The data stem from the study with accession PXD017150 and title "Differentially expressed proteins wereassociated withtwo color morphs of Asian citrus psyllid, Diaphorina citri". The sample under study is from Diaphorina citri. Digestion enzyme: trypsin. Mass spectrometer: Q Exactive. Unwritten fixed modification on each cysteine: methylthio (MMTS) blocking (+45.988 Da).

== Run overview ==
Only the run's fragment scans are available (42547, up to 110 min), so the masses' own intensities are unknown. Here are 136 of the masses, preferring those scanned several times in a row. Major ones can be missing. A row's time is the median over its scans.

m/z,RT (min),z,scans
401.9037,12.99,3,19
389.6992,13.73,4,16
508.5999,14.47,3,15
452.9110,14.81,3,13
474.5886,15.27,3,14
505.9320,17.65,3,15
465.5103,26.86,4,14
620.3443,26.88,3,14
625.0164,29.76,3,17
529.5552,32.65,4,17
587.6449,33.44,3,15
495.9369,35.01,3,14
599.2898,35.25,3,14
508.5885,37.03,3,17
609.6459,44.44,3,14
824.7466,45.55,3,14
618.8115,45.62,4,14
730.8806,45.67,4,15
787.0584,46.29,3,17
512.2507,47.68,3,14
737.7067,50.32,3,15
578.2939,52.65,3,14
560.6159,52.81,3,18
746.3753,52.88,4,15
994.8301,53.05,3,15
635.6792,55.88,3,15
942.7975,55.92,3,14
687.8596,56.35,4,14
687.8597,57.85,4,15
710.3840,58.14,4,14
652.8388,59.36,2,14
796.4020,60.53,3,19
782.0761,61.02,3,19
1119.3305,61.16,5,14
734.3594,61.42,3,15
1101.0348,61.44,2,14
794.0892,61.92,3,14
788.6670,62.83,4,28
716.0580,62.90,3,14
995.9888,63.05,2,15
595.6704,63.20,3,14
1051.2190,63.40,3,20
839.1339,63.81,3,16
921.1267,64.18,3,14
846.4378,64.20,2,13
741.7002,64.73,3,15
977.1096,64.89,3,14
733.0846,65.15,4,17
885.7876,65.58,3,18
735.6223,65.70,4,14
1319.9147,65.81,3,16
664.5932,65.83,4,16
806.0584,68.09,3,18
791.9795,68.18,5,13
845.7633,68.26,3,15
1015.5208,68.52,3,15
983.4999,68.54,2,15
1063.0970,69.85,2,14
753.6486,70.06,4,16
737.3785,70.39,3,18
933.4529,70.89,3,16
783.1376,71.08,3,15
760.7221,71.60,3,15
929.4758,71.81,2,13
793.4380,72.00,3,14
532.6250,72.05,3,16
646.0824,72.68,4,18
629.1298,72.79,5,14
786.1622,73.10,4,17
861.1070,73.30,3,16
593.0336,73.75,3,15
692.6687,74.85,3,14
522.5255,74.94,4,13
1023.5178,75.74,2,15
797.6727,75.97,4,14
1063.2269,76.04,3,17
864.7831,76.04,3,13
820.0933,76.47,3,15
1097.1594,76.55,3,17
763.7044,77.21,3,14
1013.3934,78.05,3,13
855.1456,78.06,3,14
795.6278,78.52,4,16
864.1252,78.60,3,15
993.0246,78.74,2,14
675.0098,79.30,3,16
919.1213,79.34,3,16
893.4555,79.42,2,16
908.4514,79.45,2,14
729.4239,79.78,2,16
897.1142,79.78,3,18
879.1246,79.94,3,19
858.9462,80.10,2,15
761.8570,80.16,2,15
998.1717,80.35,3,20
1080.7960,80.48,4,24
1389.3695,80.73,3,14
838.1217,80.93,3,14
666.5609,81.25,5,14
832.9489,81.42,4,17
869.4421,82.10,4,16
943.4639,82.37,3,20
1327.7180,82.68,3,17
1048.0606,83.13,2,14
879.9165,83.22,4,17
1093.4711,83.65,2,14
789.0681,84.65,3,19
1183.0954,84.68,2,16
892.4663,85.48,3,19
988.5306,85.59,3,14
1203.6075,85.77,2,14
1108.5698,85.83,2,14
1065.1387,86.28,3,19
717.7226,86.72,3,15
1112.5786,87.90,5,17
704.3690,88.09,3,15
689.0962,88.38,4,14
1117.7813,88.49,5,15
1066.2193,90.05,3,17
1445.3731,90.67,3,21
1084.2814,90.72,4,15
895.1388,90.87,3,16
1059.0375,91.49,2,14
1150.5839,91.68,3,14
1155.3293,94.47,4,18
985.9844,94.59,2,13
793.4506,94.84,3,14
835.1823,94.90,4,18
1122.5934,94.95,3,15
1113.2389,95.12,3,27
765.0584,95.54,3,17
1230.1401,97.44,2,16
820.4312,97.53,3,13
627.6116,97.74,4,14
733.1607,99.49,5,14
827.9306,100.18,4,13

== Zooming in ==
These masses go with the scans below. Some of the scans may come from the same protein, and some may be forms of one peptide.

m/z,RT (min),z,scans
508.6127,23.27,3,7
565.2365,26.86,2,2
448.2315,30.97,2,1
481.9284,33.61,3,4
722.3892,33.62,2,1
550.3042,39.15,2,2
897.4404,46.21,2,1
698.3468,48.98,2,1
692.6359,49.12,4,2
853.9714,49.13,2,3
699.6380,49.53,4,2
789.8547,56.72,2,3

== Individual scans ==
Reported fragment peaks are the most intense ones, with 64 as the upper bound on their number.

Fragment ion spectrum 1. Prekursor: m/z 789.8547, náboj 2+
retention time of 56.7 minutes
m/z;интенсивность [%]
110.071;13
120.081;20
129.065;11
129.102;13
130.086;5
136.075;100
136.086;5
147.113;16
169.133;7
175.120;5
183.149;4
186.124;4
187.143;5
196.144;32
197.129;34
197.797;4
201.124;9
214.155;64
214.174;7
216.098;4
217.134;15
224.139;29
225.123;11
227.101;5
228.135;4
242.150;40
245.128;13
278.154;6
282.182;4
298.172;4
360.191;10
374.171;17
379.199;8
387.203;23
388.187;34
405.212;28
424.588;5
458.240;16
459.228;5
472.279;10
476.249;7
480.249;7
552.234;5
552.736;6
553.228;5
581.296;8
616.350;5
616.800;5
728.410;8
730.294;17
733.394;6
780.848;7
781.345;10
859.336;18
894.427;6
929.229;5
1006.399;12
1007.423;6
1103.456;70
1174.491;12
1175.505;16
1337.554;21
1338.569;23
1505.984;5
Ranking: no confident match

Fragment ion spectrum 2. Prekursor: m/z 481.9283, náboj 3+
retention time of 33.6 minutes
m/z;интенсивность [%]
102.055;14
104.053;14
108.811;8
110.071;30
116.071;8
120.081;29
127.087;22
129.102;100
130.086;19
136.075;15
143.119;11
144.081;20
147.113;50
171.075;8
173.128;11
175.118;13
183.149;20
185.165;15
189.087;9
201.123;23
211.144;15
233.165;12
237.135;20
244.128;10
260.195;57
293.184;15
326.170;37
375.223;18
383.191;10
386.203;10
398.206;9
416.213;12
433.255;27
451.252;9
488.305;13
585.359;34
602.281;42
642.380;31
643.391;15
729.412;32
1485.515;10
Ranking:
1) TDKAADISGPLDLK (99%)
Marked peaks:
mz,ion
129.102,y1-H2O
130.086,y1-NH3
147.113,y1
173.128,int. IS-CO
183.149,int. PL-CO
189.087,a2
201.123,int. IS
211.144,int. PL
244.128,b5^2+
260.195,y2
293.184,y5^2+
326.170,int. PLD
375.223,y3
383.191,int. GPLD
386.203,int. DKAA
398.206,b4-H2O
416.213,b4
488.305,y4
585.359,y5
602.281,b6
642.380,y6
729.412,y7

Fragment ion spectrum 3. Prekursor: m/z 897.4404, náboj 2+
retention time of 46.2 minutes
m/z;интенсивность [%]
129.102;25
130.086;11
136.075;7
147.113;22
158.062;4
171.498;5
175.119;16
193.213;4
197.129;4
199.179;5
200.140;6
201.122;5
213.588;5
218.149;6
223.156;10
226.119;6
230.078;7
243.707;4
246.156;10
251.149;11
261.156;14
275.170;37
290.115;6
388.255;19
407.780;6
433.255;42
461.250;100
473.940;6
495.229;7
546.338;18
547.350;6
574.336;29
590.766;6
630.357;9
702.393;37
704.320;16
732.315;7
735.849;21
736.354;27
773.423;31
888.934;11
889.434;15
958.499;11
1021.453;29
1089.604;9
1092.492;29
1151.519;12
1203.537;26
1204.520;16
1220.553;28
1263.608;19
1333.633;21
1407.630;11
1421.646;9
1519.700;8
Ranking: none found

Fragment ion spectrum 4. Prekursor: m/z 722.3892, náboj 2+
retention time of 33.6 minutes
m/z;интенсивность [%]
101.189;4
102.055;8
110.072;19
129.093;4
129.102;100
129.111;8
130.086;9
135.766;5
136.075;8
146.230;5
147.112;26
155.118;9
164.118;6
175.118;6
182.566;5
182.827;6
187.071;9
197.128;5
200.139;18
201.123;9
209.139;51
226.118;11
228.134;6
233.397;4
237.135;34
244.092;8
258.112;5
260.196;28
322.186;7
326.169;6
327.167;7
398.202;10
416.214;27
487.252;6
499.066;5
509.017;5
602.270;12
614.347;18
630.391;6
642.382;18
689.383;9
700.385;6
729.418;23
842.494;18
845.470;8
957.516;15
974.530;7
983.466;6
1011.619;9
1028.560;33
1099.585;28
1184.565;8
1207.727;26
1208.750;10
Same neutral mass as scan 2, in a different charge state and at about the same time. Recurring here: that scan's b4, b6, y1, y2, y6 and y7.
Ranking:
1) TDKAADISGPLDLK (99%)
Marked peaks:
mz,ion
129.102,y1-H2O
130.086,y1-NH3
147.112,y1
260.196,y2
326.169,int. PLD
327.167,b3-H2O
398.202,b4-H2O
416.214,b4
487.252,b5
602.270,b6
614.347,y12^2+
642.382,y6
729.418,y7
842.494,y8
957.516,y9
1028.560,y10
1099.585,y11
1184.565,b12

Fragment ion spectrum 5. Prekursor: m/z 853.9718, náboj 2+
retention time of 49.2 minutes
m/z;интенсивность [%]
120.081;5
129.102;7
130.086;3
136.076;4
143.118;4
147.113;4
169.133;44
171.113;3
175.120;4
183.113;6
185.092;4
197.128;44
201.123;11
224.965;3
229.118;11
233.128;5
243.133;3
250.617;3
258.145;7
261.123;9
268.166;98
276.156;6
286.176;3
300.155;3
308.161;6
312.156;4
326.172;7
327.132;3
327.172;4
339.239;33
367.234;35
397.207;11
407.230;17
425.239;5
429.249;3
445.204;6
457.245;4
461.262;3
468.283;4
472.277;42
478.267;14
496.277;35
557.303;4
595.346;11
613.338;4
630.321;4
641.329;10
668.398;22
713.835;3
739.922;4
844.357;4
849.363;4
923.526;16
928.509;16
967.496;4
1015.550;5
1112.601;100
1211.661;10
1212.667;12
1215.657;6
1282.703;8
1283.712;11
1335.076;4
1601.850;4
Ranking:
1) EVPVAVPSPYPVPVEK (99%)
Marked peaks:
mz,ion
129.102,y1-H2O
130.086,y1-NH3
136.076,imm(Y)
143.118,int. VA-CO
147.113,y1
169.133,int. VP-CO
171.113,int. VA
185.092,int. PS
197.128,int. VP
201.123,a2
229.118,b2
233.128,int. PY-CO
258.145,y2-H2O
261.123,int. PY
268.166,int. PVA
276.156,y2
308.161,b3-H2O
326.172,b3
367.234,int. VPVA
407.230,b4-H2O
425.239,b4
457.245,int. PYPV
468.283,a5
472.277,y4
478.267,b5-H2O
496.277,b5
595.346,b6
641.329,int. PSPYPV
668.398,y6
739.922,y14^2+
928.509,y8
1015.550,y9
1112.601,y10
1211.661,y11
1212.667,y11 iso1
1282.703,y12
1283.712,y12 iso1

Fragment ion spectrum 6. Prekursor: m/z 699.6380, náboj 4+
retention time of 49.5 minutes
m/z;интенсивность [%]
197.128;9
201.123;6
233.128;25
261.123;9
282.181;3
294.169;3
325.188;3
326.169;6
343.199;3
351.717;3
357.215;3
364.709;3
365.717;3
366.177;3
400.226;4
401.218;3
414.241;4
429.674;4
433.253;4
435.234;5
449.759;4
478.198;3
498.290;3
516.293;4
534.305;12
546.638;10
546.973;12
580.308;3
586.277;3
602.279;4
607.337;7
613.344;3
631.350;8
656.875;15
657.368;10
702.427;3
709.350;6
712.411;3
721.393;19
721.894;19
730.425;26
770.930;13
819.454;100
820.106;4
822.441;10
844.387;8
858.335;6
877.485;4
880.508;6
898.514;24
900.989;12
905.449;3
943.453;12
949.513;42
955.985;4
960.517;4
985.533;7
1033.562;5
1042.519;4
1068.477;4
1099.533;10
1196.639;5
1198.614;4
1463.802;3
Ranking:
1) VPVHTPVPAPYPVEVPRPYPVTVER (99%)
Marked peaks:
mz,ion
197.128,b2
201.123,int. VT
233.128,int. PY-CO
261.123,int. PY
326.169,int. PVE
365.717,b7^2+
414.241,b8^2+
433.253,b4
435.234,int. PVHT
449.759,b9^2+
498.290,b10^2+
516.293,b5-H2O
534.305,b5
546.638,y14^3+
546.973,y14^3+ iso1
607.337,y10^2+
613.344,b6-H2O
631.350,b6
656.875,y11^2+
702.427,a7
712.411,b7-H2O
721.393,y12^2+
721.894,y12^2+ iso1
730.425,b7
770.930,y13^2+
819.454,y14^2+
880.508,b9-H2O
898.514,b9
900.989,y15^2+
949.513,y16^2+
960.517,y8
1033.562,y18^2+
1196.639,y10-NH3

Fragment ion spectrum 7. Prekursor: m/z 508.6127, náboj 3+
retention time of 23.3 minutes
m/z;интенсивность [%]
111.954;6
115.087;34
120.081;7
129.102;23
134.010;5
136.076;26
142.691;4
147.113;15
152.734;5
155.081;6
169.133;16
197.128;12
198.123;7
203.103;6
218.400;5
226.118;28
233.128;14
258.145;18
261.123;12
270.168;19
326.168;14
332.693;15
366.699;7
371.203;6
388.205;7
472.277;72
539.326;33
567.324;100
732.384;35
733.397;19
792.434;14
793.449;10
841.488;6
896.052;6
Ranking: unidentified

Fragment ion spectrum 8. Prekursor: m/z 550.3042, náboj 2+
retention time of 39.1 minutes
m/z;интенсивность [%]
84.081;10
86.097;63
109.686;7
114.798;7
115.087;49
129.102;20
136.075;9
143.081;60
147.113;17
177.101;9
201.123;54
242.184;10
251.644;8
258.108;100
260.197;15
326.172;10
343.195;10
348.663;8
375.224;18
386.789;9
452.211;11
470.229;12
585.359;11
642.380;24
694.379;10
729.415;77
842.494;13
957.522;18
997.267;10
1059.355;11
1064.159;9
Compared with scan 2, this peptide measures about 344.17 Da lighter. Recurring here: scan 2's y1, y2, y3, y5, y6 and y7. Shifted by that mass: scan 2's b6 to 258.108 (b3 here).
Ranking:
1) AADISGPLDLK (99%)
Marked peaks:
mz,ion
84.081,imm(K-NH3)
86.097,imm(L/I)
115.087,a2
129.102,y1-H2O
143.081,b2
147.113,y1
201.123,int. IS
242.184,y2-H2O
258.108,b3
260.197,y2
326.172,int. PLD
375.224,y3
585.359,y5
642.380,y6
729.415,y7
842.494,y8
957.522,y9

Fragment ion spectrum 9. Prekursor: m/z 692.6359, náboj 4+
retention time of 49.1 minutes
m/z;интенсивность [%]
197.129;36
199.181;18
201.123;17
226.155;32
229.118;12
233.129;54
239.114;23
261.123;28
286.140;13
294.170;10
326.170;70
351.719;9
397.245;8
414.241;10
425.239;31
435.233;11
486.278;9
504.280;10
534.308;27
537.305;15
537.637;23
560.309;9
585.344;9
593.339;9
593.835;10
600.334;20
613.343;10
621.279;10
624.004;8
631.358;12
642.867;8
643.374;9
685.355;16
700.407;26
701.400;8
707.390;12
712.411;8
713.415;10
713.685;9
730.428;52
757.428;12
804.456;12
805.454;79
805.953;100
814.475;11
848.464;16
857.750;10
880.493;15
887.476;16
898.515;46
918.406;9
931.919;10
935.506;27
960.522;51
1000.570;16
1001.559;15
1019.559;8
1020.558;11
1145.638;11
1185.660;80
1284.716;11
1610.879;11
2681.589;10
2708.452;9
Ranking:
1) VPVHTPVPAPYPVEVPKPYPVTVER (99%)
Marked peaks:
mz,ion
197.129,b2
201.123,int. VT
226.155,int. PK
229.118,int. VE
233.129,int. PY-CO
239.114,int. HT
261.123,int. PY
326.170,int. PVE
397.245,int. PVTV
414.241,b8^2+
425.239,int. PVEV
435.233,int. PVHT
504.280,y4
534.308,b5
537.305,y14^3+
537.637,y14^3+ iso1
585.344,y5-H2O
593.339,y10^2+
593.835,y10^2+ iso1
613.343,b6-H2O
624.004,y16^3+
631.358,b6
642.867,y11^2+
643.374,y11^2+ iso1
685.355,int. PYPVEV
700.407,y6
707.390,y12^2+
712.411,b7-H2O
730.428,b7
805.454,y14^2+
805.953,y14^2+ iso1
880.493,b9-H2O
898.515,b9
935.506,y16^2+
960.522,y8
1019.559,y18^2+
1185.660,y10
1284.716,y11

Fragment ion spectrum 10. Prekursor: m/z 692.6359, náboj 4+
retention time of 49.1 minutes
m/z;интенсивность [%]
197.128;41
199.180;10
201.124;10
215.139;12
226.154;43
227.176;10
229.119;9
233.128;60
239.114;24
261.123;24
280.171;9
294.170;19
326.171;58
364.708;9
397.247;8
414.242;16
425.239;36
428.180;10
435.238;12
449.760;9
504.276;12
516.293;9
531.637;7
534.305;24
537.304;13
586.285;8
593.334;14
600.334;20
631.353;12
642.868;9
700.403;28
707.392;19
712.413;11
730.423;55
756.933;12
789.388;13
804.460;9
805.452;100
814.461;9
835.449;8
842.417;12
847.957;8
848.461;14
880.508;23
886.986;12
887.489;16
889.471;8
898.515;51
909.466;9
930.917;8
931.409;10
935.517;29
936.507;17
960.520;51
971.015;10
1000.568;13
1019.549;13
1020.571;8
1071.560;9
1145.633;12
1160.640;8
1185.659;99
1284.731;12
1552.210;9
Same precursor as scan 9 and at about the same time. Recurring here: that scan's y10^2+, y11, y11^2+, y12^2+, y14^2+, y14^3+, y16^2+ and y18^2+.
Ranking:
1) VPVHTPVPAPYPVEVPKPYPVTVER (99%)
Marked peaks:
mz,ion
197.128,b2
201.124,int. VT
226.154,int. PK
229.119,int. VE
233.128,int. PY-CO
239.114,int. HT
261.123,int. PY
326.171,int. PVE
397.247,int. PVTV
414.242,b8^2+
425.239,int. PVEV
435.238,int. PVHT
449.760,b9^2+
504.276,y4
516.293,b5-H2O
534.305,b5
537.304,y14^3+
586.285,int. PYPVE
593.334,y10^2+
631.353,b6
642.868,y11^2+
700.403,y6
707.392,y12^2+
712.413,b7-H2O
730.423,b7
756.933,y13^2+
805.452,y14^2+
880.508,b9-H2O
886.986,y15^2+
887.489,y15^2+ iso1
898.515,b9
935.517,y16^2+
960.520,y8
971.015,y17^2+
1019.549,y18^2+
1185.659,y10
1284.731,y11

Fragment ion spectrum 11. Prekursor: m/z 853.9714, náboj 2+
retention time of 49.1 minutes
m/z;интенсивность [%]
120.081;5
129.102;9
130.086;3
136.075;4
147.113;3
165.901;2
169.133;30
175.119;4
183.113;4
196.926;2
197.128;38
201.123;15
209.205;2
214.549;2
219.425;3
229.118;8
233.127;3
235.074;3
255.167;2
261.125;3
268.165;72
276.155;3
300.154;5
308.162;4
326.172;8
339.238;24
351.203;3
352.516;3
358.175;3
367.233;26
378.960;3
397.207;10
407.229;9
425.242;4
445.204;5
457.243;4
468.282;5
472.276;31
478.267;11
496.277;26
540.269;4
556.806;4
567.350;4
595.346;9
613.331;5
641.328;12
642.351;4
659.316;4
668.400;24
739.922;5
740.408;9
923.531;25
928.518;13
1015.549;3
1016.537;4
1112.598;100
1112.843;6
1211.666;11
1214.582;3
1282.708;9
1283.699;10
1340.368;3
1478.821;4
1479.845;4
The same precursor as scan 5 and at about the same time. Recurring here: scan 5's y4, y6, y8, y9, y10, y11, y12 and y14^2+.
Ranking:
1) EVPVAVPSPYPVPVEK (99%)
Marked peaks:
mz,ion
129.102,y1-H2O
130.086,y1-NH3
136.075,imm(Y)
147.113,y1
169.133,int. VP-CO
197.128,int. VP
201.123,a2
229.118,b2
233.127,int. PY-CO
261.125,int. PY
268.165,int. PVA
276.155,y2
308.162,b3-H2O
326.172,b3
358.175,int. PYP
367.233,int. VPVA
407.229,b4-H2O
425.242,b4
457.243,int. PYPV
468.282,a5
472.276,y4
478.267,b5-H2O
496.277,b5
556.806,y10^2+
567.350,a6
595.346,b6
641.328,int. PSPYPV
668.400,y6
739.922,y14^2+
928.518,y8
1015.549,y9
1112.598,y10
1211.666,y11
1282.708,y12
1478.821,y14

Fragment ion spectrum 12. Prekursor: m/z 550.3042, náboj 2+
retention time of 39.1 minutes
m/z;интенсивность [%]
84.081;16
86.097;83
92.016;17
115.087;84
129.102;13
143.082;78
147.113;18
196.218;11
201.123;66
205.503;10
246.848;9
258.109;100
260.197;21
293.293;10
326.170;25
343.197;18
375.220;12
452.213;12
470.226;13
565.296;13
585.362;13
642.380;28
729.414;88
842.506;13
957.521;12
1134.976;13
Same precursor as scan 8 and at about the same time. Shared peaks include scan 8's y1, y2, y3, y5, y6, y7, y8 and y9.
Ranking:
1) AADISGPLDLK (99%)
Marked peaks:
mz,ion
84.081,imm(K-NH3)
86.097,imm(L/I)
115.087,a2
129.102,y1-H2O
143.082,b2
147.113,y1
201.123,int. IS
258.109,b3
260.197,y2
326.170,int. PLD
375.220,y3
585.362,y5
642.380,y6
729.414,y7
842.506,y8
957.521,y9

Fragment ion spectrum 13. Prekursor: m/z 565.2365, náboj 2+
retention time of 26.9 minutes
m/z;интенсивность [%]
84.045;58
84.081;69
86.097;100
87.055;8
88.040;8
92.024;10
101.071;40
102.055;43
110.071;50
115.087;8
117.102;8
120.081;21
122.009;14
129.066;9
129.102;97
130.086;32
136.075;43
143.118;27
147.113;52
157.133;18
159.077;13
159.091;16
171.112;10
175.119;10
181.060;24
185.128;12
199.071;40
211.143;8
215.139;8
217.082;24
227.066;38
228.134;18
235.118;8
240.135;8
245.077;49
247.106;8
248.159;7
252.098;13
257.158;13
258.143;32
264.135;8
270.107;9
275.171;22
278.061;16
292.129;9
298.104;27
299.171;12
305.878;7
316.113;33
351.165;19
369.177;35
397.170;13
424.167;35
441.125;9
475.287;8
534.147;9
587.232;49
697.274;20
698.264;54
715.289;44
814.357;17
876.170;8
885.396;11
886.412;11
Ranking:
1) EDAVQYCQK (99%)
Marked peaks:
mz,ion
84.045,imm(E-H2O)
84.081,imm(K-NH3)
88.040,imm(D)
101.071,imm(Q)
102.055,a1
129.102,y1-H2O
130.086,y1-NH3
136.075,imm(Y)
147.113,y1
217.082,a2
227.066,b2-H2O
245.077,b2
257.158,y2-H2O
258.143,y2-NH3
275.171,y2
298.104,b3-H2O
299.171,int. AVQ
316.113,b3
397.170,b4-H2O
424.167,y3
441.125,int. QYC
587.232,y4
698.264,y5-NH3
715.289,y5
814.357,y6
885.396,y7

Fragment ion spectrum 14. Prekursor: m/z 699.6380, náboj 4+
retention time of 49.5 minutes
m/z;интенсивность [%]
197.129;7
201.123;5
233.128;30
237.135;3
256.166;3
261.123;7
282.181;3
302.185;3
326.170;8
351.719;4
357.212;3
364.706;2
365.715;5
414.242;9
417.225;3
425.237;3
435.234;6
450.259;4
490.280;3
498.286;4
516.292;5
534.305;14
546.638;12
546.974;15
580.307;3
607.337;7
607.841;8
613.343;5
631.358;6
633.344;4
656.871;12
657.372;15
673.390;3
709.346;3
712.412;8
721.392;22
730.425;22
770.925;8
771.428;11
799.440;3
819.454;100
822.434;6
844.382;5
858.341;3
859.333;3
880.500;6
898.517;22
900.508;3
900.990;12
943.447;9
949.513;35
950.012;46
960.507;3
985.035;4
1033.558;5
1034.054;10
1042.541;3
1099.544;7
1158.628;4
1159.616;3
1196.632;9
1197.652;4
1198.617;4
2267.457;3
Same precursor as scan 6 and at about the same time. Recurring here: scan 6's y11^2+, y12^2+, y13^2+, y14^2+, y14^3+, y15^2+, y16^2+ and y18^2+.
Ranking:
1) VPVHTPVPAPYPVEVPRPYPVTVER (99%)
Marked peaks:
mz,ion
197.129,b2
201.123,int. VT
233.128,int. PY-CO
237.135,int. VH
261.123,int. PY
326.170,int. PVE
365.715,b7^2+
414.242,b8^2+
417.225,int. RPY
425.237,int. PVEV
435.234,int. PVHT
498.286,b10^2+
516.292,b5-H2O
534.305,b5
546.638,y14^3+
546.974,y14^3+ iso1
607.337,y10^2+
607.841,y10^2+ iso1
613.343,b6-H2O
631.358,b6
633.344,y16^3+
656.871,y11^2+
657.372,y11^2+ iso1
712.412,b7-H2O
721.392,y12^2+
730.425,b7
770.925,y13^2+
771.428,y13^2+ iso1
819.454,y14^2+
880.500,b9-H2O
898.517,b9
900.990,y15^2+
949.513,y16^2+
950.012,y16^2+ iso1
960.507,y8
985.035,y17^2+
1033.558,y18^2+
1034.054,y18^2+ iso1
1158.628,b11
1196.632,y10-NH3

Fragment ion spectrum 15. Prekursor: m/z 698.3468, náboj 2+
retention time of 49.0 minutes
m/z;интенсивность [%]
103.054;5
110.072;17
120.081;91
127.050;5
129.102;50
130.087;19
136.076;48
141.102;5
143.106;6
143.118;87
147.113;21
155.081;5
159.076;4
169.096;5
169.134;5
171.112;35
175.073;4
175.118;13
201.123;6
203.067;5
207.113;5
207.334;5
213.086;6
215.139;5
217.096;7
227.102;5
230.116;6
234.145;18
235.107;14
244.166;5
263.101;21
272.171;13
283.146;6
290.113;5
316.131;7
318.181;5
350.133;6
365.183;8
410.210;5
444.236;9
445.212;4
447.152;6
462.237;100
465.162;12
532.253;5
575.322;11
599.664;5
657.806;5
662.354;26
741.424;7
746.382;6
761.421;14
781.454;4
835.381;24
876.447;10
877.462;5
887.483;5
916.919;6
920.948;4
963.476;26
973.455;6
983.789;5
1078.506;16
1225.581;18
Ranking:
1) AVFDSDVSLPMSK (99%)
Marked peaks:
mz,ion
120.081,imm(F)
129.102,y1-H2O
130.087,y1-NH3
143.118,a2
147.113,y1
171.112,b2
175.073,int. DS-CO
201.123,int. SL
203.067,int. DS
234.145,y2
235.107,int. FD-CO
263.101,int. FD
316.131,int. PMS
318.181,b3
350.133,int. FDS
365.183,y3
445.212,y4-NH3
462.237,y4
465.162,int. FDSD
575.322,y5
662.354,y6
761.421,y7
876.447,y8
963.476,y9
1078.506,y10
1225.581,y11

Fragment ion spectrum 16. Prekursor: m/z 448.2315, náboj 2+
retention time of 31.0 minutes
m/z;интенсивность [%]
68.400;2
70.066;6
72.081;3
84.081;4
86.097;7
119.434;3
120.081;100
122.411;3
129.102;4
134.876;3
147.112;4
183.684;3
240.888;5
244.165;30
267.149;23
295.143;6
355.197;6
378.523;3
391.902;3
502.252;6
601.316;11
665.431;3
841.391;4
Ranking:
1) FFVEEPK (99%)
Marked peaks:
mz,ion
70.066,imm(P)
72.081,imm(V)
84.081,imm(K-NH3)
120.081,imm(F)
129.102,y1-H2O
147.112,y1
244.165,y2
267.149,a2
295.143,b2
355.197,y3-H2O
502.252,y4
601.316,y5

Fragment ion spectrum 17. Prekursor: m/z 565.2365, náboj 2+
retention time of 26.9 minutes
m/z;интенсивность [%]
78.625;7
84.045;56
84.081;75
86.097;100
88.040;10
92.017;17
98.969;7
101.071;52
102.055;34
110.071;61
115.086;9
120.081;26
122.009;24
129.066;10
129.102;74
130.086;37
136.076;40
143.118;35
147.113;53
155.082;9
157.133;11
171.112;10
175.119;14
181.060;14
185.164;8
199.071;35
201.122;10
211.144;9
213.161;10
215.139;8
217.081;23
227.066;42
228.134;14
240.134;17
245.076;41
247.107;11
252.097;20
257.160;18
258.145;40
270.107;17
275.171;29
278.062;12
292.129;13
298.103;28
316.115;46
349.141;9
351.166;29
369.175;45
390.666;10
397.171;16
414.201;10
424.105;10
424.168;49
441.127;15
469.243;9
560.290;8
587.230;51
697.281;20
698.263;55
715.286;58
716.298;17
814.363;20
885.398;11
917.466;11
Same precursor as scan 13 and at about the same time. The peaks in common include that scan's b3, y1, y2, y3, y4, y5, y6 and y7.
Ranking:
1) EDAVQYCQK (99%)
Marked peaks:
mz,ion
84.045,imm(E-H2O)
84.081,imm(K-NH3)
88.040,imm(D)
101.071,imm(Q)
102.055,a1
129.102,y1-H2O
130.086,y1-NH3
136.076,imm(Y)
147.113,y1
217.081,a2
227.066,b2-H2O
245.076,b2
257.160,y2-H2O
258.145,y2-NH3
275.171,y2
298.103,b3-H2O
316.115,b3
397.171,b4-H2O
414.201,int. DAVQ
424.168,y3
441.127,int. QYC
587.230,y4
698.263,y5-NH3
715.286,y5
814.363,y6
885.398,y7

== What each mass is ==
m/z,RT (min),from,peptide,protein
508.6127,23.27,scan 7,unassigned,-
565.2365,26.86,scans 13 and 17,EDAVQYCQK,"NADH dehydrogenase [ubiquinone] iron-sulfur protein 4, mitochondrial (A0A3Q0INC3)"
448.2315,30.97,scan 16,FFVEEPK,"NADH dehydrogenase [ubiquinone] iron-sulfur protein 4, mitochondrial (A0A3Q0INC3)"
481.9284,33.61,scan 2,TDKAADISGPLDLK,"NADH dehydrogenase [ubiquinone] iron-sulfur protein 4, mitochondrial (A0A3Q0INC3)"
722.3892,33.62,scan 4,TDKAADISGPLDLK,"NADH dehydrogenase [ubiquinone] iron-sulfur protein 4, mitochondrial (A0A3Q0INC3)"
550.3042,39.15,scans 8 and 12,AADISGPLDLK,"NADH dehydrogenase [ubiquinone] iron-sulfur protein 4, mitochondrial (A0A3Q0INC3)"
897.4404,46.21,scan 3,unassigned,-
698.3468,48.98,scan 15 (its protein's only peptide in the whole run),AVFDSDVSLPMSK,Bleomycin hydrolase (A0A3Q0JLZ8) (rests on one peptide)
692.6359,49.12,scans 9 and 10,VPVHTPVPAPYPVEVPKPYPVTVER,a variant or close relative of Skin secretory protein xP2-like (A0A3Q0J823)
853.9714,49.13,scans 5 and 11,EVPVAVPSPYPVPVEK,Skin secretory protein xP2-like (A0A3Q0J823)
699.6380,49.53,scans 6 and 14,VPVHTPVPAPYPVEVPRPYPVTVER,Skin secretory protein xP2-like (A0A3Q0J823)
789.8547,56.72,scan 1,unassigned,-

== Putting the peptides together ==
- Scans 2, 4, 8, 12, 13, 16 and 17: 4 peptides of NADH dehydrogenase [ubiquinone] iron-sulfur protein 4, mitochondrial (LOC103507028, A0A3Q0INC3). These scans cover residues 30-43, 164-172 and 177-183 of its 207 residues.
- Scans 5, 6, 9, 10, 11 and 14: 3 peptides of Skin secretory protein xP2-like (LOC103513981, A0A3Q0J823) or of its close relatives.